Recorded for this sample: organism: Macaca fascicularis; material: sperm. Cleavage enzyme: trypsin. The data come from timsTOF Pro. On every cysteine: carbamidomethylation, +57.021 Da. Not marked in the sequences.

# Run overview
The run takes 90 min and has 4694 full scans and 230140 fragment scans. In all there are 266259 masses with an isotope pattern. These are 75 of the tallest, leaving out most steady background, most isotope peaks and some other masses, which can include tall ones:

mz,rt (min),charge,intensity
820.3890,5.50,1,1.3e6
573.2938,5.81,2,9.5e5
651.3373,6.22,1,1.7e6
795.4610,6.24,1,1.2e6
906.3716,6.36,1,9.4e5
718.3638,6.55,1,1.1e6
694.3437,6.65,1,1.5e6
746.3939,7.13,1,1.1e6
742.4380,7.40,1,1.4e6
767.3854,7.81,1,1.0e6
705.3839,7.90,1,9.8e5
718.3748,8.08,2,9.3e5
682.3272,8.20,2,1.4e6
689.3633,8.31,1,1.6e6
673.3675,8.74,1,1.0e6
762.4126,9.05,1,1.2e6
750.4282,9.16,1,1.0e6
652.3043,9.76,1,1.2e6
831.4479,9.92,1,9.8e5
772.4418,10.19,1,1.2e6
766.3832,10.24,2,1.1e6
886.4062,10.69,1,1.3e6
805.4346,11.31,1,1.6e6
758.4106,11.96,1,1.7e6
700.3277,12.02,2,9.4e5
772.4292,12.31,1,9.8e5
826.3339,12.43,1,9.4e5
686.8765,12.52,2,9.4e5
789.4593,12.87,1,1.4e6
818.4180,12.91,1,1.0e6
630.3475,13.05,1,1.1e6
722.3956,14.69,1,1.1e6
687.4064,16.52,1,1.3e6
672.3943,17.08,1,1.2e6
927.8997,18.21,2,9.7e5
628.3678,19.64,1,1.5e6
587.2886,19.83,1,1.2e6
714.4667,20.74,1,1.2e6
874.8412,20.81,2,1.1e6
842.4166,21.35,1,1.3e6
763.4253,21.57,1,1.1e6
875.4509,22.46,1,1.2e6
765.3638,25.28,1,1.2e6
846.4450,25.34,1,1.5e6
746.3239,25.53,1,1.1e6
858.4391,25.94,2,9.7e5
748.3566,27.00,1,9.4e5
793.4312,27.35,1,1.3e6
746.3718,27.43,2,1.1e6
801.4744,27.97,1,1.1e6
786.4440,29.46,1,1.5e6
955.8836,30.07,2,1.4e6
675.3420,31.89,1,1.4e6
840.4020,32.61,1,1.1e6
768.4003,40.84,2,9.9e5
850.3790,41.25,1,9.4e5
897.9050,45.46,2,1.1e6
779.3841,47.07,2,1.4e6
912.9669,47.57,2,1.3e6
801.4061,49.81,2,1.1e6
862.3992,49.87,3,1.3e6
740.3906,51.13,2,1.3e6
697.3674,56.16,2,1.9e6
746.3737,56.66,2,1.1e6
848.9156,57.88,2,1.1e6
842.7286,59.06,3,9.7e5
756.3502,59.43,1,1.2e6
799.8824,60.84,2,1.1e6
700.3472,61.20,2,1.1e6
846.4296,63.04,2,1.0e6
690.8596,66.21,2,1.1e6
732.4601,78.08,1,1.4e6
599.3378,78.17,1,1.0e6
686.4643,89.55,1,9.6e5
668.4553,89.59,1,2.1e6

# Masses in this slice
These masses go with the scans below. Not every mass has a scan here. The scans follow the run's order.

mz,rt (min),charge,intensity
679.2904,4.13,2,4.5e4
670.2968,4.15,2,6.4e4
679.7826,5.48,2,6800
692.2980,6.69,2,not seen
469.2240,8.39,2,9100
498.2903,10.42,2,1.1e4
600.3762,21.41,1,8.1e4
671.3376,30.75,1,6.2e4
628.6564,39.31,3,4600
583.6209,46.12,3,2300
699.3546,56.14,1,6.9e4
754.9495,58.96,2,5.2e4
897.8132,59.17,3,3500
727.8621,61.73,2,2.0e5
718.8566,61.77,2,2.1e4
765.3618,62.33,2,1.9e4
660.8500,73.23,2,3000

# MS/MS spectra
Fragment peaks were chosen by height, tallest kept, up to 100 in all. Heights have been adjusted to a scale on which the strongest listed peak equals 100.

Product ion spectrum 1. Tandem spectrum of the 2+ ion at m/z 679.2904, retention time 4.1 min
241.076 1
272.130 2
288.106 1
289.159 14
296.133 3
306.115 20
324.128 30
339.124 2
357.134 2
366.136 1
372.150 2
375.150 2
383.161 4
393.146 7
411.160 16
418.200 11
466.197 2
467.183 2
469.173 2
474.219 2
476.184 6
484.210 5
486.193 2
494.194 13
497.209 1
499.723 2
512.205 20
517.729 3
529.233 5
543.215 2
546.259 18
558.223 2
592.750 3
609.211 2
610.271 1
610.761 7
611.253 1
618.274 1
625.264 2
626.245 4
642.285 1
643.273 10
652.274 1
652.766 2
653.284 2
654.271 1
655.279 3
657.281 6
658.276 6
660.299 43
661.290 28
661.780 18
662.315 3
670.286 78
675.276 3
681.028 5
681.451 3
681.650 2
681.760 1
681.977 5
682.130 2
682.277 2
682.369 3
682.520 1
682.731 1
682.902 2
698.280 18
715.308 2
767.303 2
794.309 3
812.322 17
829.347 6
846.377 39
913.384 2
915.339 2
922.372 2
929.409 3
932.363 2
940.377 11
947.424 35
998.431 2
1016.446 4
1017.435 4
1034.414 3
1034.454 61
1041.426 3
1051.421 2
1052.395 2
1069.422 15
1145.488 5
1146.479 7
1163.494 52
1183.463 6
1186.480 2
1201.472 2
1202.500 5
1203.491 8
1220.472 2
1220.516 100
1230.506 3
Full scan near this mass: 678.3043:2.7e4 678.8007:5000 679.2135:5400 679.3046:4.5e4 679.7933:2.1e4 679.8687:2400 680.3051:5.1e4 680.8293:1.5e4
Fragment ions:
1220.516,y10
670.286,prec-H2O++
1034.454,y8
1163.494,y9
660.299,y5
846.377,y6
947.424,y7
324.128,b3
512.205,b5
306.115,b3-H2O
546.259,y4
698.280,b6
812.322,b7
411.160,b4
1069.422,b9
289.159,y2
494.194,b5-H2O
940.377,b8
418.200,y3
643.273,y5-NH3
1203.491,y10-NH3
1146.479,y9-NH3
610.761,y10++
393.146,b4-H2O
829.347,y6-NH3
1183.463,b10
529.233,y4-NH3
1145.488,y9-H2O
1202.500,y10-H2O
484.210,a5
1017.435,y8-NH3
383.161,a4
1016.446,y8-H2O
1041.426,a9
517.729,y8++
929.409,y7-H2O
296.133,a3
794.309,b7-H2O
1051.421,b9-H2O
922.372,b8-H2O
1052.395,b9-NH3
372.150,internal NQE
474.219,y7++
558.223,internal WNQE
272.130,y2-NH3
642.285,y5-H2O
Interpretation: HGESTWNQENR, 99%

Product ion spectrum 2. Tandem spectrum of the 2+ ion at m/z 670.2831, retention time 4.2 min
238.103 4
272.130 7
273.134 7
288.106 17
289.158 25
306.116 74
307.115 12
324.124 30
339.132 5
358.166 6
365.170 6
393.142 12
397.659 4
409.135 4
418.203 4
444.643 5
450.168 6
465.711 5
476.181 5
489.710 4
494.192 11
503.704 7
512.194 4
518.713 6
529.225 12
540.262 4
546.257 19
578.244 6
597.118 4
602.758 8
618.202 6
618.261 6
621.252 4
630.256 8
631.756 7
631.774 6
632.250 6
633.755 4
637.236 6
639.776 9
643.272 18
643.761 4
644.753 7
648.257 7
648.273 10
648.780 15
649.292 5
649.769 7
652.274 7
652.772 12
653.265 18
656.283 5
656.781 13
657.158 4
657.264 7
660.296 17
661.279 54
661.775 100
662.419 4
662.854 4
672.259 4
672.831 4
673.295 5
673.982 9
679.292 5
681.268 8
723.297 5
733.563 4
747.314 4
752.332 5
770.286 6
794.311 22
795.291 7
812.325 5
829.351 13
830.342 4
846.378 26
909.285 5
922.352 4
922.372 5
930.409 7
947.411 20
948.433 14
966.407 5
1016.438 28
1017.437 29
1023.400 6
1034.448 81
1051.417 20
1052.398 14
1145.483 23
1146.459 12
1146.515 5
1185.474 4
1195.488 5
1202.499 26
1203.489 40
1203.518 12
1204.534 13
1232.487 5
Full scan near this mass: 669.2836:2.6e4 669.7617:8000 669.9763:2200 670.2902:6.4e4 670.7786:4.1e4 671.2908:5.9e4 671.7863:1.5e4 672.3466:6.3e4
Against scan 1, this peptide measures about 18.01 Da lighter. Recurring here: scan 1's y2, y3, y4, y5, y6, y7 and y8. Shifted by that mass: that scan's b3 to 306.116, b4 to 393.142, b5 to 494.192, b7 to 794.311, b8 to 922.372.
Fragment ions:
661.775,prec-NH3++
1034.448,y8
306.116,b3
661.279,prec-H2O++
1017.437,y8-NH3
1016.438,y8-H2O
1202.499,y10
846.378,y6
289.158,y2
1145.483,y9
794.311,b7
1051.417,b9
947.411,y7
546.257,y4
643.272,y5-NH3
288.106,b3-H2O
660.296,y5
829.351,y6-NH3
393.142,b4
529.225,y4-NH3
494.192,b5
272.130,y2-NH3
922.372,b8
476.181,b5-H2O
397.659,b7++
418.203,y3
1185.474,y10-NH3
Interpretation: HGE[Dehydrated]STWNQENR, 65%; else HGES[Dehydrated]TWNQENR, 20%; else something unlisted, 15%

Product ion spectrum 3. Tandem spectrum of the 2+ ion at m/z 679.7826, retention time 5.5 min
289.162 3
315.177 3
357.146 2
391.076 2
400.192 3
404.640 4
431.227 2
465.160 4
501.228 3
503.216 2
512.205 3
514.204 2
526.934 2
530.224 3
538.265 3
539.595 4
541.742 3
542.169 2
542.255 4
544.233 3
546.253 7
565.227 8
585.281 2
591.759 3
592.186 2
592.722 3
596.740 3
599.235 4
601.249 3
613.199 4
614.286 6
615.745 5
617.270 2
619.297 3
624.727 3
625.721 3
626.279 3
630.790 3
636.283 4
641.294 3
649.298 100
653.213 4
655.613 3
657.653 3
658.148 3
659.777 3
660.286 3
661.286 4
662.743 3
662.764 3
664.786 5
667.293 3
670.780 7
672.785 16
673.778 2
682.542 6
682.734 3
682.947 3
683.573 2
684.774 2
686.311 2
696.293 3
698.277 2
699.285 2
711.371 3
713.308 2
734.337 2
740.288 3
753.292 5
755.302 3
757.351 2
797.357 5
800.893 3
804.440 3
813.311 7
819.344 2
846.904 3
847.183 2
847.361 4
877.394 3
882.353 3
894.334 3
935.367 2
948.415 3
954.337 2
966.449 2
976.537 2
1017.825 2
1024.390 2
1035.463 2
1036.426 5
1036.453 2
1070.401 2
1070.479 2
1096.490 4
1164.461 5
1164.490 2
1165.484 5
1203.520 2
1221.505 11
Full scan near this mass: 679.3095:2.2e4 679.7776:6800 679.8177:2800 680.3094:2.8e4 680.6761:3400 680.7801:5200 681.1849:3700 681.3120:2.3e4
Relative to scan 1, the neutral mass is about 0.98 Da heavier. Shared peaks include scan 1's b5, b6, y2 and y4. Moved by the same mass: that scan's b7 to 813.311, b9 to 1070.401, y5 to 661.286, y6 to 847.361, y7 to 948.415.
Fragment ions:
1221.505,y10
813.311,b7
546.253,y4
670.780,prec-H2O++
661.286,y5
847.361,y6
948.415,y7
592.722,b10++
400.192,y3-H2O
512.205,b5
289.162,y2
1070.401,b9
698.277,b6
1035.463,y8
1203.520,y10-H2O
1164.490,y9
Interpretation: HGESTWN[Deamidated]QENR, 90%

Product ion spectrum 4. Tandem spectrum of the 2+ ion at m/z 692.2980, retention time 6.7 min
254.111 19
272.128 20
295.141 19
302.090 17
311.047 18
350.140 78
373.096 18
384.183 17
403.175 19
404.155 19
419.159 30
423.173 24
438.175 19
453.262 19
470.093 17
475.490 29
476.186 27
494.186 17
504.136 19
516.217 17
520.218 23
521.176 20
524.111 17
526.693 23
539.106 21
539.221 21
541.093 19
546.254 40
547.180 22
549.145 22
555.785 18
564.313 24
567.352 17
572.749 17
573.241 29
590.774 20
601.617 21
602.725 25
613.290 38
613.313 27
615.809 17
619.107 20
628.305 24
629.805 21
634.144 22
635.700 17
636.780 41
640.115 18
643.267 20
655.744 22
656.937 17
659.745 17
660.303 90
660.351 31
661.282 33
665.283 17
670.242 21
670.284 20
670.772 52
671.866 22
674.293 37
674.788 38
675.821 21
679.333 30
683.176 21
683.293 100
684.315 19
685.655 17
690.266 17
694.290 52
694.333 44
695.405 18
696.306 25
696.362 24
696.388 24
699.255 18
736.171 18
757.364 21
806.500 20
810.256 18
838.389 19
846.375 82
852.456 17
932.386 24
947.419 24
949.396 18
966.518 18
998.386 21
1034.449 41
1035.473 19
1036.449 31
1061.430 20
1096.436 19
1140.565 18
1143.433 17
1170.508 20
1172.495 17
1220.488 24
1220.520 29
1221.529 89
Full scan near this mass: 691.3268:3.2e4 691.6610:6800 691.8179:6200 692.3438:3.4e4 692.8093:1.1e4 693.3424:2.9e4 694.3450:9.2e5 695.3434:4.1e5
Compared with scan 1, this peptide measures about 26.02 Da heavier. The peaks in common include scan 1's y4, y5, y6, y7, y8 and y10. Moved by the same mass: that scan's b3 to 350.140.
Fragment ions:
683.293,prec-H2O++
660.303,y5
846.375,y6
350.140,b3
1034.449,y8
546.254,y4
419.159,b4-H2O
1220.520,y10
573.241,y9-H2O++
947.419,y7
539.221,b9-H2O++
272.128,y2-NH3
643.267,y5-NH3
Interpretation: [Delta:H(2)C(2)]-HGESTWNQENR, 90%

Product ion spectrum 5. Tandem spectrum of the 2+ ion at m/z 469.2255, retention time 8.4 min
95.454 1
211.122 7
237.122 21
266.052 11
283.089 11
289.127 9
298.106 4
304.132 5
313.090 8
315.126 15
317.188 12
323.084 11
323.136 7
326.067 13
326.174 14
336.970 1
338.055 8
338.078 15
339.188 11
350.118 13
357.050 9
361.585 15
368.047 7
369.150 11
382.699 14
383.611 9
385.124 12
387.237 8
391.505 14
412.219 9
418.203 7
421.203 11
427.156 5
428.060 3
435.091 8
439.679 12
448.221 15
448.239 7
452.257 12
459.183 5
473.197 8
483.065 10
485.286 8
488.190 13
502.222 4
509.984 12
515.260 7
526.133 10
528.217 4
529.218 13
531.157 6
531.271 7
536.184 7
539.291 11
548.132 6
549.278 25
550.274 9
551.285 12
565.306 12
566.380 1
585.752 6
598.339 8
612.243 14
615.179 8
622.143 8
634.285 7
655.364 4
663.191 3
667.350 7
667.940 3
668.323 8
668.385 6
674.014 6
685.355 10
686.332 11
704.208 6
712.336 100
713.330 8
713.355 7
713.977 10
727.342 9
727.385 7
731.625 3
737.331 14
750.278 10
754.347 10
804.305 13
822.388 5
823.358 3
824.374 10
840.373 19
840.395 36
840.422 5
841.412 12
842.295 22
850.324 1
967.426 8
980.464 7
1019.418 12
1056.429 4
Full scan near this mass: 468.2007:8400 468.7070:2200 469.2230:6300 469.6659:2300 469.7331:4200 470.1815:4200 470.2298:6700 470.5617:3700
Fragment ions:
712.336,y6
840.395,y7
549.278,y5
317.188,y3
473.197,b4-NH3
448.239,y4
531.271,y5-H2O
822.388,y7-H2O
823.358,y7-NH3
Interpretation: PQYTMAAR, 99%

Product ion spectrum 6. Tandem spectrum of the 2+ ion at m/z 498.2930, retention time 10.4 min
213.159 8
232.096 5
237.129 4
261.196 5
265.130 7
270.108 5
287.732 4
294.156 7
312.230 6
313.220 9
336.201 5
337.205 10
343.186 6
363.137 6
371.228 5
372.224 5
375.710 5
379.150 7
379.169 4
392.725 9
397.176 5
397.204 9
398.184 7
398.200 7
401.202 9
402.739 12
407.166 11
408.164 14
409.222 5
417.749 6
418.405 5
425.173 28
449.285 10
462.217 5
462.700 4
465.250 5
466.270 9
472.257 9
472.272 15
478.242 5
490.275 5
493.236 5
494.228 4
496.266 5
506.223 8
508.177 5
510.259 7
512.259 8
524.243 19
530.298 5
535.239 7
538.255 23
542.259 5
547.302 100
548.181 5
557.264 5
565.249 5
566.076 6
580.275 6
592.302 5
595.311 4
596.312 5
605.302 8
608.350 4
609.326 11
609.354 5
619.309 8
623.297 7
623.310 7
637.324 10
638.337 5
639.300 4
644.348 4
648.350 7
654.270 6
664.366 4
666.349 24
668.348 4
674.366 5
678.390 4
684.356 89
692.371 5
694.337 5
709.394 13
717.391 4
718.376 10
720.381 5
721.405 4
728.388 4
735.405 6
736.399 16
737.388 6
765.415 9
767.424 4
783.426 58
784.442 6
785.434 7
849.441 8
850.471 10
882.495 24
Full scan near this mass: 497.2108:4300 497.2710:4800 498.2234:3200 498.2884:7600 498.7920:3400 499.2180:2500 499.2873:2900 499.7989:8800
Fragment ions:
547.302,y5
684.356,y6
783.426,y7
425.173,internal HGTE
666.349,y6-H2O
882.495,y8
736.399,b7
472.272,y4-H2O
718.376,b7-H2O
449.285,b4
401.202,internal GTEL
765.415,y7-H2O
213.159,b2
294.156,internal VHG
312.230,b3
336.201,internal VVH
371.228,y3-H2O
490.275,y4
237.129,y4-NH3++
Interpretation: IVVHGTELK, 98%

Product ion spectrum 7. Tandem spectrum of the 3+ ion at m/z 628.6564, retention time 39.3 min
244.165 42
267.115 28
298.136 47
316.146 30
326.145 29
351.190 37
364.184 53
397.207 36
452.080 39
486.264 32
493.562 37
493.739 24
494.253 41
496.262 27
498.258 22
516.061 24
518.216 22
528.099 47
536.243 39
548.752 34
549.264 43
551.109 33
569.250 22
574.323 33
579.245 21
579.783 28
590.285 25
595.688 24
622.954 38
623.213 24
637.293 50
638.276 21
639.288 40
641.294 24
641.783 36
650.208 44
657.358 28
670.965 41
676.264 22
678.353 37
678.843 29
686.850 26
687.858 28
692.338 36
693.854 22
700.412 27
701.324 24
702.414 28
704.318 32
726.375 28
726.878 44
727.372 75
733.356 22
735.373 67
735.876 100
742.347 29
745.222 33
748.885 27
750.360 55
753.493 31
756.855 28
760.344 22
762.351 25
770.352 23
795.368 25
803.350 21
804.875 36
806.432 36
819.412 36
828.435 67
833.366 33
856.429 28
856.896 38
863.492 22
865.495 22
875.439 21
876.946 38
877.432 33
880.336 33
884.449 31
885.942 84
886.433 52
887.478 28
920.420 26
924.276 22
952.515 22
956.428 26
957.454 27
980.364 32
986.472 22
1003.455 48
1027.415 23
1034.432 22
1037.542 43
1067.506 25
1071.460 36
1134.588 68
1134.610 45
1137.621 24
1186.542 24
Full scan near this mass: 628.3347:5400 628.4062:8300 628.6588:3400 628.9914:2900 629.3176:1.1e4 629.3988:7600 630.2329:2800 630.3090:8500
Fragment ions:
735.876,y13++ isotope
885.942,y16++
828.435,y15++
735.373,y13++
750.360,b7
364.184,internal SYI
298.136,b3-H2O
1134.610,y10
726.878,y13-NH3++
1037.542,y9
244.165,y2
494.253,b5-H2O
876.946,y16-H2O++
678.353,y12-NH3++
397.207,b4-H2O
819.412,y15-H2O++
877.432,y16-NH3++
316.146,b3
726.375,y13-H2O++
700.412,y6
686.850,y12++
863.492,y7
Interpretation: LDSVPHTPSSYIETLPK, 99%

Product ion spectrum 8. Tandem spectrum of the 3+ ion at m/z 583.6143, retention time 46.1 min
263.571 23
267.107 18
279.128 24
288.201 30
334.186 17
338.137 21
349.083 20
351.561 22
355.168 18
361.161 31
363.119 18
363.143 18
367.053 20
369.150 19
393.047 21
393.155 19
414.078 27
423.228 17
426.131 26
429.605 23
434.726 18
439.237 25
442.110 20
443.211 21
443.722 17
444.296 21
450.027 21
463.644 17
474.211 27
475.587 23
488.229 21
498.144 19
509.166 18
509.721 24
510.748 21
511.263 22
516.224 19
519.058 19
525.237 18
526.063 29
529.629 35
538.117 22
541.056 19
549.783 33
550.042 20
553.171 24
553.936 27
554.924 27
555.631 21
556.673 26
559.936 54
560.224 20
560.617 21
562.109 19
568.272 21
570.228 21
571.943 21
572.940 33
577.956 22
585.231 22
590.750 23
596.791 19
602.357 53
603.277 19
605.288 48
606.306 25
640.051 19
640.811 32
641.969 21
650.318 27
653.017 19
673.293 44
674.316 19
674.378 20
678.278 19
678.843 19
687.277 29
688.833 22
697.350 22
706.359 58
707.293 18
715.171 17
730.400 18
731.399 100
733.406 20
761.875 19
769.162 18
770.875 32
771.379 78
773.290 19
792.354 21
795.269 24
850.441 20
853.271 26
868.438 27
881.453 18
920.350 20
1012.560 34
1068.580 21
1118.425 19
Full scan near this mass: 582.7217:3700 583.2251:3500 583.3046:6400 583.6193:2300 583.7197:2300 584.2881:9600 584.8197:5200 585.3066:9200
Fragment ions:
731.399,y6
706.359,y12++
602.357,y5
605.288,y10-H2O++
549.783,y9++
770.875,y13++
640.811,y11-H2O++
288.201,y2
697.350,y12-H2O++
443.211,internal ELAE
850.441,y7-H2O
761.875,y13-H2O++
Interpretation: AHELAETEHENTVLR, 45%; else something unlisted, 55%

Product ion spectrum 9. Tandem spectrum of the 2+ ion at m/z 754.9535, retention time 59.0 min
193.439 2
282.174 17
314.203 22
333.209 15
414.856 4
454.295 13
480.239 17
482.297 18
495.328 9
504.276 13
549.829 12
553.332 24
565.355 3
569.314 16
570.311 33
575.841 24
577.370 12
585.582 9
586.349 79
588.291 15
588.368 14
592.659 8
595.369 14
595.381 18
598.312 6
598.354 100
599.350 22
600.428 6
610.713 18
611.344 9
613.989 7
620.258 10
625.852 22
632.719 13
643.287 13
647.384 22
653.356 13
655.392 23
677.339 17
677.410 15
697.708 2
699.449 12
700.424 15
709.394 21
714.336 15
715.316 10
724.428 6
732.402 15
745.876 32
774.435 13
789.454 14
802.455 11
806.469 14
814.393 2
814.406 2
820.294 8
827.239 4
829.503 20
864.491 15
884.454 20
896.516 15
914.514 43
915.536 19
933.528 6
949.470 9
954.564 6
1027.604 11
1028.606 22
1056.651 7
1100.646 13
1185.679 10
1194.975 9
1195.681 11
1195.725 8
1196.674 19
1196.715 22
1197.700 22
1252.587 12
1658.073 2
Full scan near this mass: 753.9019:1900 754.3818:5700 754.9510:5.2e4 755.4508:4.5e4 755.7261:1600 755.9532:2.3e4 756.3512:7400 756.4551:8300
Fragment ions:
598.354,y12++
586.349,y6
914.514,y9
314.203,b3
482.297,b5
595.381,b6
333.209,y3
896.516,y9-H2O
699.449,y7
549.829,y11++
577.370,b6-H2O
1027.604,y10
1195.725,y12
Interpretation: VTLPAISQIPGVSVK, 99%

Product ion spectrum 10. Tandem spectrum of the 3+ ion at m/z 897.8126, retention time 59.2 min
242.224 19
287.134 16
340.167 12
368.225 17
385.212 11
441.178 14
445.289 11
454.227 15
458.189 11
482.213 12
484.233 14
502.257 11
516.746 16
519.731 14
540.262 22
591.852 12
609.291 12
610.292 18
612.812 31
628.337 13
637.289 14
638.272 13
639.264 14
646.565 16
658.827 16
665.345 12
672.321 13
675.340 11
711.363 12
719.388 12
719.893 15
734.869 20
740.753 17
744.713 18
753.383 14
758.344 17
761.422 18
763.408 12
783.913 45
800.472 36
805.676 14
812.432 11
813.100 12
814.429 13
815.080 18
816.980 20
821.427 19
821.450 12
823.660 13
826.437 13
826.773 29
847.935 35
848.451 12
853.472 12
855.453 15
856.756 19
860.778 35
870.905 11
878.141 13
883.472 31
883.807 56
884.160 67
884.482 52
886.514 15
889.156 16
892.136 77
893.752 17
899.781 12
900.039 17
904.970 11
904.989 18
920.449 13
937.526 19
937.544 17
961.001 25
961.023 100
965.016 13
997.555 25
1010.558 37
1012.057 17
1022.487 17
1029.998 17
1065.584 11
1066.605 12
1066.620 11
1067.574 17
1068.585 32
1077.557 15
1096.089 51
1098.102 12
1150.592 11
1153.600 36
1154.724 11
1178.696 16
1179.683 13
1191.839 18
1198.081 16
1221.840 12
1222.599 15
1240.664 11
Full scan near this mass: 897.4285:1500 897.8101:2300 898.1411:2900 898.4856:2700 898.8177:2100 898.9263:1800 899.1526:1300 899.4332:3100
Fragment ions:
961.023,y17++
892.136,prec-NH3+++
884.482,b8
1096.089,y20++
783.913,y14++
1010.558,y18++
800.472,y8
1153.600,y21++
847.935,y15++
826.773,y22+++ isotope
997.555,b9
540.262,b5-H2O
937.544,y9
368.225,b3-H2O
1067.574,y19++
1178.696,y11
719.893,y13++ isotope
484.233,b4-NH3
753.383,b7-H2O
826.437,y22+++
672.321,b6
719.388,y13++
1065.584,y10
Interpretation: LTK[Carbamyl]DGNVLLQEMQIQHPTASLIAK, 85%; else [Carbamyl]-LTKDGNVLLQEMQIQHPTASLIAK, 5%

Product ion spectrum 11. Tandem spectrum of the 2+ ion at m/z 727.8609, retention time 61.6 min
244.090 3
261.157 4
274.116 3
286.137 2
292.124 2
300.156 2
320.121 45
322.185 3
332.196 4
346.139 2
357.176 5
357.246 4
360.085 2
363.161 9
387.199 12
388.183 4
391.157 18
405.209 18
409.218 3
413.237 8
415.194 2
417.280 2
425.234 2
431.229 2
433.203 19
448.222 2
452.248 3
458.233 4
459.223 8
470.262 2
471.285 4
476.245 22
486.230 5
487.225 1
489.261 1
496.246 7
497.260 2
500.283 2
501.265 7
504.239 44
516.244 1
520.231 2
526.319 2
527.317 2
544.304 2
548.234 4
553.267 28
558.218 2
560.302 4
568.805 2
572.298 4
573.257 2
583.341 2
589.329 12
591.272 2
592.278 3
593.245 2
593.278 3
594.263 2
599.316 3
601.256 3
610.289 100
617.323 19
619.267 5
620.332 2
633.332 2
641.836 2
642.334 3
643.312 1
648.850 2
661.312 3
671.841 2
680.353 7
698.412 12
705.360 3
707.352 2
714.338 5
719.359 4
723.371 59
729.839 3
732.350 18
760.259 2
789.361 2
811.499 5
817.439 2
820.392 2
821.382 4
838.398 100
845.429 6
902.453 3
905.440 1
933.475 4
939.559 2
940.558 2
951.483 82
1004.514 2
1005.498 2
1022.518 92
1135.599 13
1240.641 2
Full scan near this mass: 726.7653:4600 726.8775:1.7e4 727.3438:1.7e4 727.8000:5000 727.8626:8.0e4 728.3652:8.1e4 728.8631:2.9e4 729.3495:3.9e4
Fragment ions:
838.398,y8
610.289,y6
1022.518,y10
951.483,y9
723.371,y7
320.121,b3
504.239,b5
553.267,y5
476.245,y9++
617.323,b6
433.203,b4
732.350,b7
405.209,a4
1135.599,y11
589.329,a6
413.237,internal IALD
496.246,y4
845.429,b8
486.230,b5-H2O
714.338,b7-H2O
933.475,y9-H2O
332.196,internal FIA
261.157,internal FI
592.278,y6-H2O
902.453,b9
705.360,y7-H2O
642.334,y12++ isotope
322.185,y2
409.218,y3
599.316,b6-H2O
292.124,a3
641.836,y12++
286.137,internal DLG
1005.498,y10-NH3
820.392,y8-H2O
817.439,a8
415.194,b4-H2O
1004.514,y10-H2O
Interpretation: GDFIALDLGGSSFR, 99%

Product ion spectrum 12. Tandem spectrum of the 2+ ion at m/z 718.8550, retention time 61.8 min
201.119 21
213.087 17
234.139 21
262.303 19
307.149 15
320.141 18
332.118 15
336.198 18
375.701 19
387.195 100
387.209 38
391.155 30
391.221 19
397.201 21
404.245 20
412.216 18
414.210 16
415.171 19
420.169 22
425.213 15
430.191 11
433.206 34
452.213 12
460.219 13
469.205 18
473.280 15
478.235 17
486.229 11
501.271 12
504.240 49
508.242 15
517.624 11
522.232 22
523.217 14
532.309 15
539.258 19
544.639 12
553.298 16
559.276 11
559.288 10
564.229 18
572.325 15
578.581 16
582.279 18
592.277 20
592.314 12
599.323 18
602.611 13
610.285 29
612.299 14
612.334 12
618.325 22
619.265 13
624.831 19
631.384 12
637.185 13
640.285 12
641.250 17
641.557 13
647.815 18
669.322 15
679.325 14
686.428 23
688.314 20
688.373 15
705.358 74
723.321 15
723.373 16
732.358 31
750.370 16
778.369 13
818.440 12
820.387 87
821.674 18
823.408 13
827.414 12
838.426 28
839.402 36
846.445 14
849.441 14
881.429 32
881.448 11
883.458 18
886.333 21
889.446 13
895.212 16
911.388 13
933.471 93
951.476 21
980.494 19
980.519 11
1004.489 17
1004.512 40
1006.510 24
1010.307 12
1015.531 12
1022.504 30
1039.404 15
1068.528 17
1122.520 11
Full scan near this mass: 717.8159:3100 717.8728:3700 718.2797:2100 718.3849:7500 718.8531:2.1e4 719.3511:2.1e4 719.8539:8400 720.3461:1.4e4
Fragment ions:
933.471,y9
820.387,y8
705.358,y7
504.240,b5
1004.512,y10
433.206,b4
732.358,b7
592.277,y6
599.323,b6-H2O
478.235,y4
460.219,y4-H2O
827.414,b8-H2O
486.229,b5-H2O
559.288,y11++
Interpretation: GDFIALDLGGS[Dehydrated]SFR, 20%; else GDFIALDLGGSS[Dehydrated]FR, 20%; else something unlisted, 60%

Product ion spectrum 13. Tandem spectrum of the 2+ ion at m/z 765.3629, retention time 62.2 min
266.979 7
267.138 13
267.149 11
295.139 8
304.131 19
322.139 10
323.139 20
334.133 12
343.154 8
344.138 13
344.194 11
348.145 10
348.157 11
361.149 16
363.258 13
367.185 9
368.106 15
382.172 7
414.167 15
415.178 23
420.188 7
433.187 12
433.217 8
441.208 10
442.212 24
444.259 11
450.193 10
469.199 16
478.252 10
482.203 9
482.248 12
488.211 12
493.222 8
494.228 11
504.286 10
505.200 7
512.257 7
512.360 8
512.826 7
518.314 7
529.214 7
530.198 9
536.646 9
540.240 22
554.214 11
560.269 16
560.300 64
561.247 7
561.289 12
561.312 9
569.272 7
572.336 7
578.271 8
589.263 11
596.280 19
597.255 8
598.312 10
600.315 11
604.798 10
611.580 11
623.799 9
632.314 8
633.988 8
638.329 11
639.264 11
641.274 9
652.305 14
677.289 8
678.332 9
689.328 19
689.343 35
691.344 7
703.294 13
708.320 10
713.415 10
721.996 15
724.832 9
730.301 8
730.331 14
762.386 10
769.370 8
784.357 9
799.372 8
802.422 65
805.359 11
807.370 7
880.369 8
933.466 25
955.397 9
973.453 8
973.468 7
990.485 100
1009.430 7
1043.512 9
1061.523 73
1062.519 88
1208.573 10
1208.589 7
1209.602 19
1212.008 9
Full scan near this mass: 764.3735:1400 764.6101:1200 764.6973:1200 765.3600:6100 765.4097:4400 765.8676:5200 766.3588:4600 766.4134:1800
Fragment ions:
990.485,y9
1062.519,y10 isotope
1061.523,y10
802.422,y7
560.300,y5
689.343,y6
933.466,y8
540.240,b5
596.280,y11-NH3++
304.131,b3-H2O
604.798,y11++
322.139,b3
1043.512,y10-H2O
678.332,y12++
382.172,internal SFF
1208.589,y11
973.468,y9-NH3
1009.430,b10-H2O
Interpretation: SSFFAGMLEGELNK, 99%

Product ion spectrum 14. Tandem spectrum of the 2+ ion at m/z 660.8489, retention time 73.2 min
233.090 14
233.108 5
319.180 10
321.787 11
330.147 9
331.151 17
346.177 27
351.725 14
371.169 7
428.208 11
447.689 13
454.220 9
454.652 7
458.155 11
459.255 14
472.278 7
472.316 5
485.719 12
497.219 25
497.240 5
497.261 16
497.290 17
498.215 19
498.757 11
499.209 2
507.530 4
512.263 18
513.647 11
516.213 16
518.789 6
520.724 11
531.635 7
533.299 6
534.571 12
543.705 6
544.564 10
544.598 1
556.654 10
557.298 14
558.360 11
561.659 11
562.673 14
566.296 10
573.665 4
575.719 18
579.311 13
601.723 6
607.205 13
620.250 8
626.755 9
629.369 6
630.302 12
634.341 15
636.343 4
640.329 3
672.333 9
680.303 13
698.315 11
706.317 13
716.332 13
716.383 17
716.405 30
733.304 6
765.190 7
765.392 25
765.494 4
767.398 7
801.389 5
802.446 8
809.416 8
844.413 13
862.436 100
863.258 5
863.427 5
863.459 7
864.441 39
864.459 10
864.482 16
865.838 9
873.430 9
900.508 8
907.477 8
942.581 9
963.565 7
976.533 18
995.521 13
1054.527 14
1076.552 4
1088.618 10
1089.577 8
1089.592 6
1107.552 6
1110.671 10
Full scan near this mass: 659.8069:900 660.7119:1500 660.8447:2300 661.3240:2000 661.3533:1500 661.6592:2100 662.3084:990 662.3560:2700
Fragment ions:
862.436,y7
346.177,b3
765.392,y6
634.341,y5
459.255,b4
233.090,b2
844.413,y7-H2O
1088.618,y9
533.299,y4
Interpretation: TMLLPMTWLSK, 99%

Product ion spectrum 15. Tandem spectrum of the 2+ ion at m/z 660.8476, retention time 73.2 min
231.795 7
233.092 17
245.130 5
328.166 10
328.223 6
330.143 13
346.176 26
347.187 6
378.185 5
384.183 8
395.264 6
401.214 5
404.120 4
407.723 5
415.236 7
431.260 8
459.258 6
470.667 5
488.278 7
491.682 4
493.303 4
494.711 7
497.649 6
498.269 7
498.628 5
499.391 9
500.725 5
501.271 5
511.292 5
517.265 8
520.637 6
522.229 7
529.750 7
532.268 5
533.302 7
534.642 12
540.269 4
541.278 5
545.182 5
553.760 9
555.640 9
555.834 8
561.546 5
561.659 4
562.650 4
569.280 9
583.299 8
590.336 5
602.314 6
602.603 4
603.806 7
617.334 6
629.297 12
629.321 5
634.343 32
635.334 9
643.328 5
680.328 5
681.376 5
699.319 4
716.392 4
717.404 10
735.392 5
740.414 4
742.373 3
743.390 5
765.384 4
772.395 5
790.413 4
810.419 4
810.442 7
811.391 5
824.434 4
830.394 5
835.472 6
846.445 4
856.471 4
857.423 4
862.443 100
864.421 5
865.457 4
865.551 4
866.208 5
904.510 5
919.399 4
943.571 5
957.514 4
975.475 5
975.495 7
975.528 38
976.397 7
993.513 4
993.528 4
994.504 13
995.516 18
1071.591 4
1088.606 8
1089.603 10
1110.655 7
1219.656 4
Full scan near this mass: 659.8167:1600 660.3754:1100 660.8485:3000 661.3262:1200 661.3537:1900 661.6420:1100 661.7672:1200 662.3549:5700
Same precursor as scan 14 and at about the same time. Shared peaks include scan 14's b2, b3, b4, y4, y5, y6, y7 and y9.
Fragment ions:
862.443,y7
975.528,y8
634.343,y5
346.176,b3
233.092,b2
330.143,internal PMT
1089.603,y9 isotope
328.166,b3-H2O
1088.606,y9
533.302,y4
459.258,b4
617.334,y5-NH3
401.214,internal TWL
957.514,y8-H2O
1219.656,y10
765.384,y6
1071.591,y9-NH3
Interpretation: TMLLPMTWLSK, 99%

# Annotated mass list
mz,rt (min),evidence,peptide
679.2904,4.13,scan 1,HGESTWNQENR
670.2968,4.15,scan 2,HGE[Dehydrated]STWNQENR (site uncertain)
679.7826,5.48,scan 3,HGESTWN[Deamidated]QENR
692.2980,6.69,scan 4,[Delta:H(2)C(2)]-HGESTWNQENR
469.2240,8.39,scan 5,PQYTMAAR
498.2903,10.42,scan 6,IVVHGTELK
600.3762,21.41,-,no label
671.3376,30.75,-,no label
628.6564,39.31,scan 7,LDSVPHTPSSYIETLPK
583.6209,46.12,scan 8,AHELAETEHENTVLR (only a guess)
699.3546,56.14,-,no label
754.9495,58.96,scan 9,VTLPAISQIPGVSVK
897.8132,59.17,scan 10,LTK[Carbamyl]DGNVLLQEMQIQHPTASLIAK (site uncertain)
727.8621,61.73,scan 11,GDFIALDLGGSSFR
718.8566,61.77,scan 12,GDFIALDLGGS[Dehydrated]SFR (only a guess)
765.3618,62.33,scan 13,SSFFAGMLEGELNK
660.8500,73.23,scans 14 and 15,TMLLPMTWLSK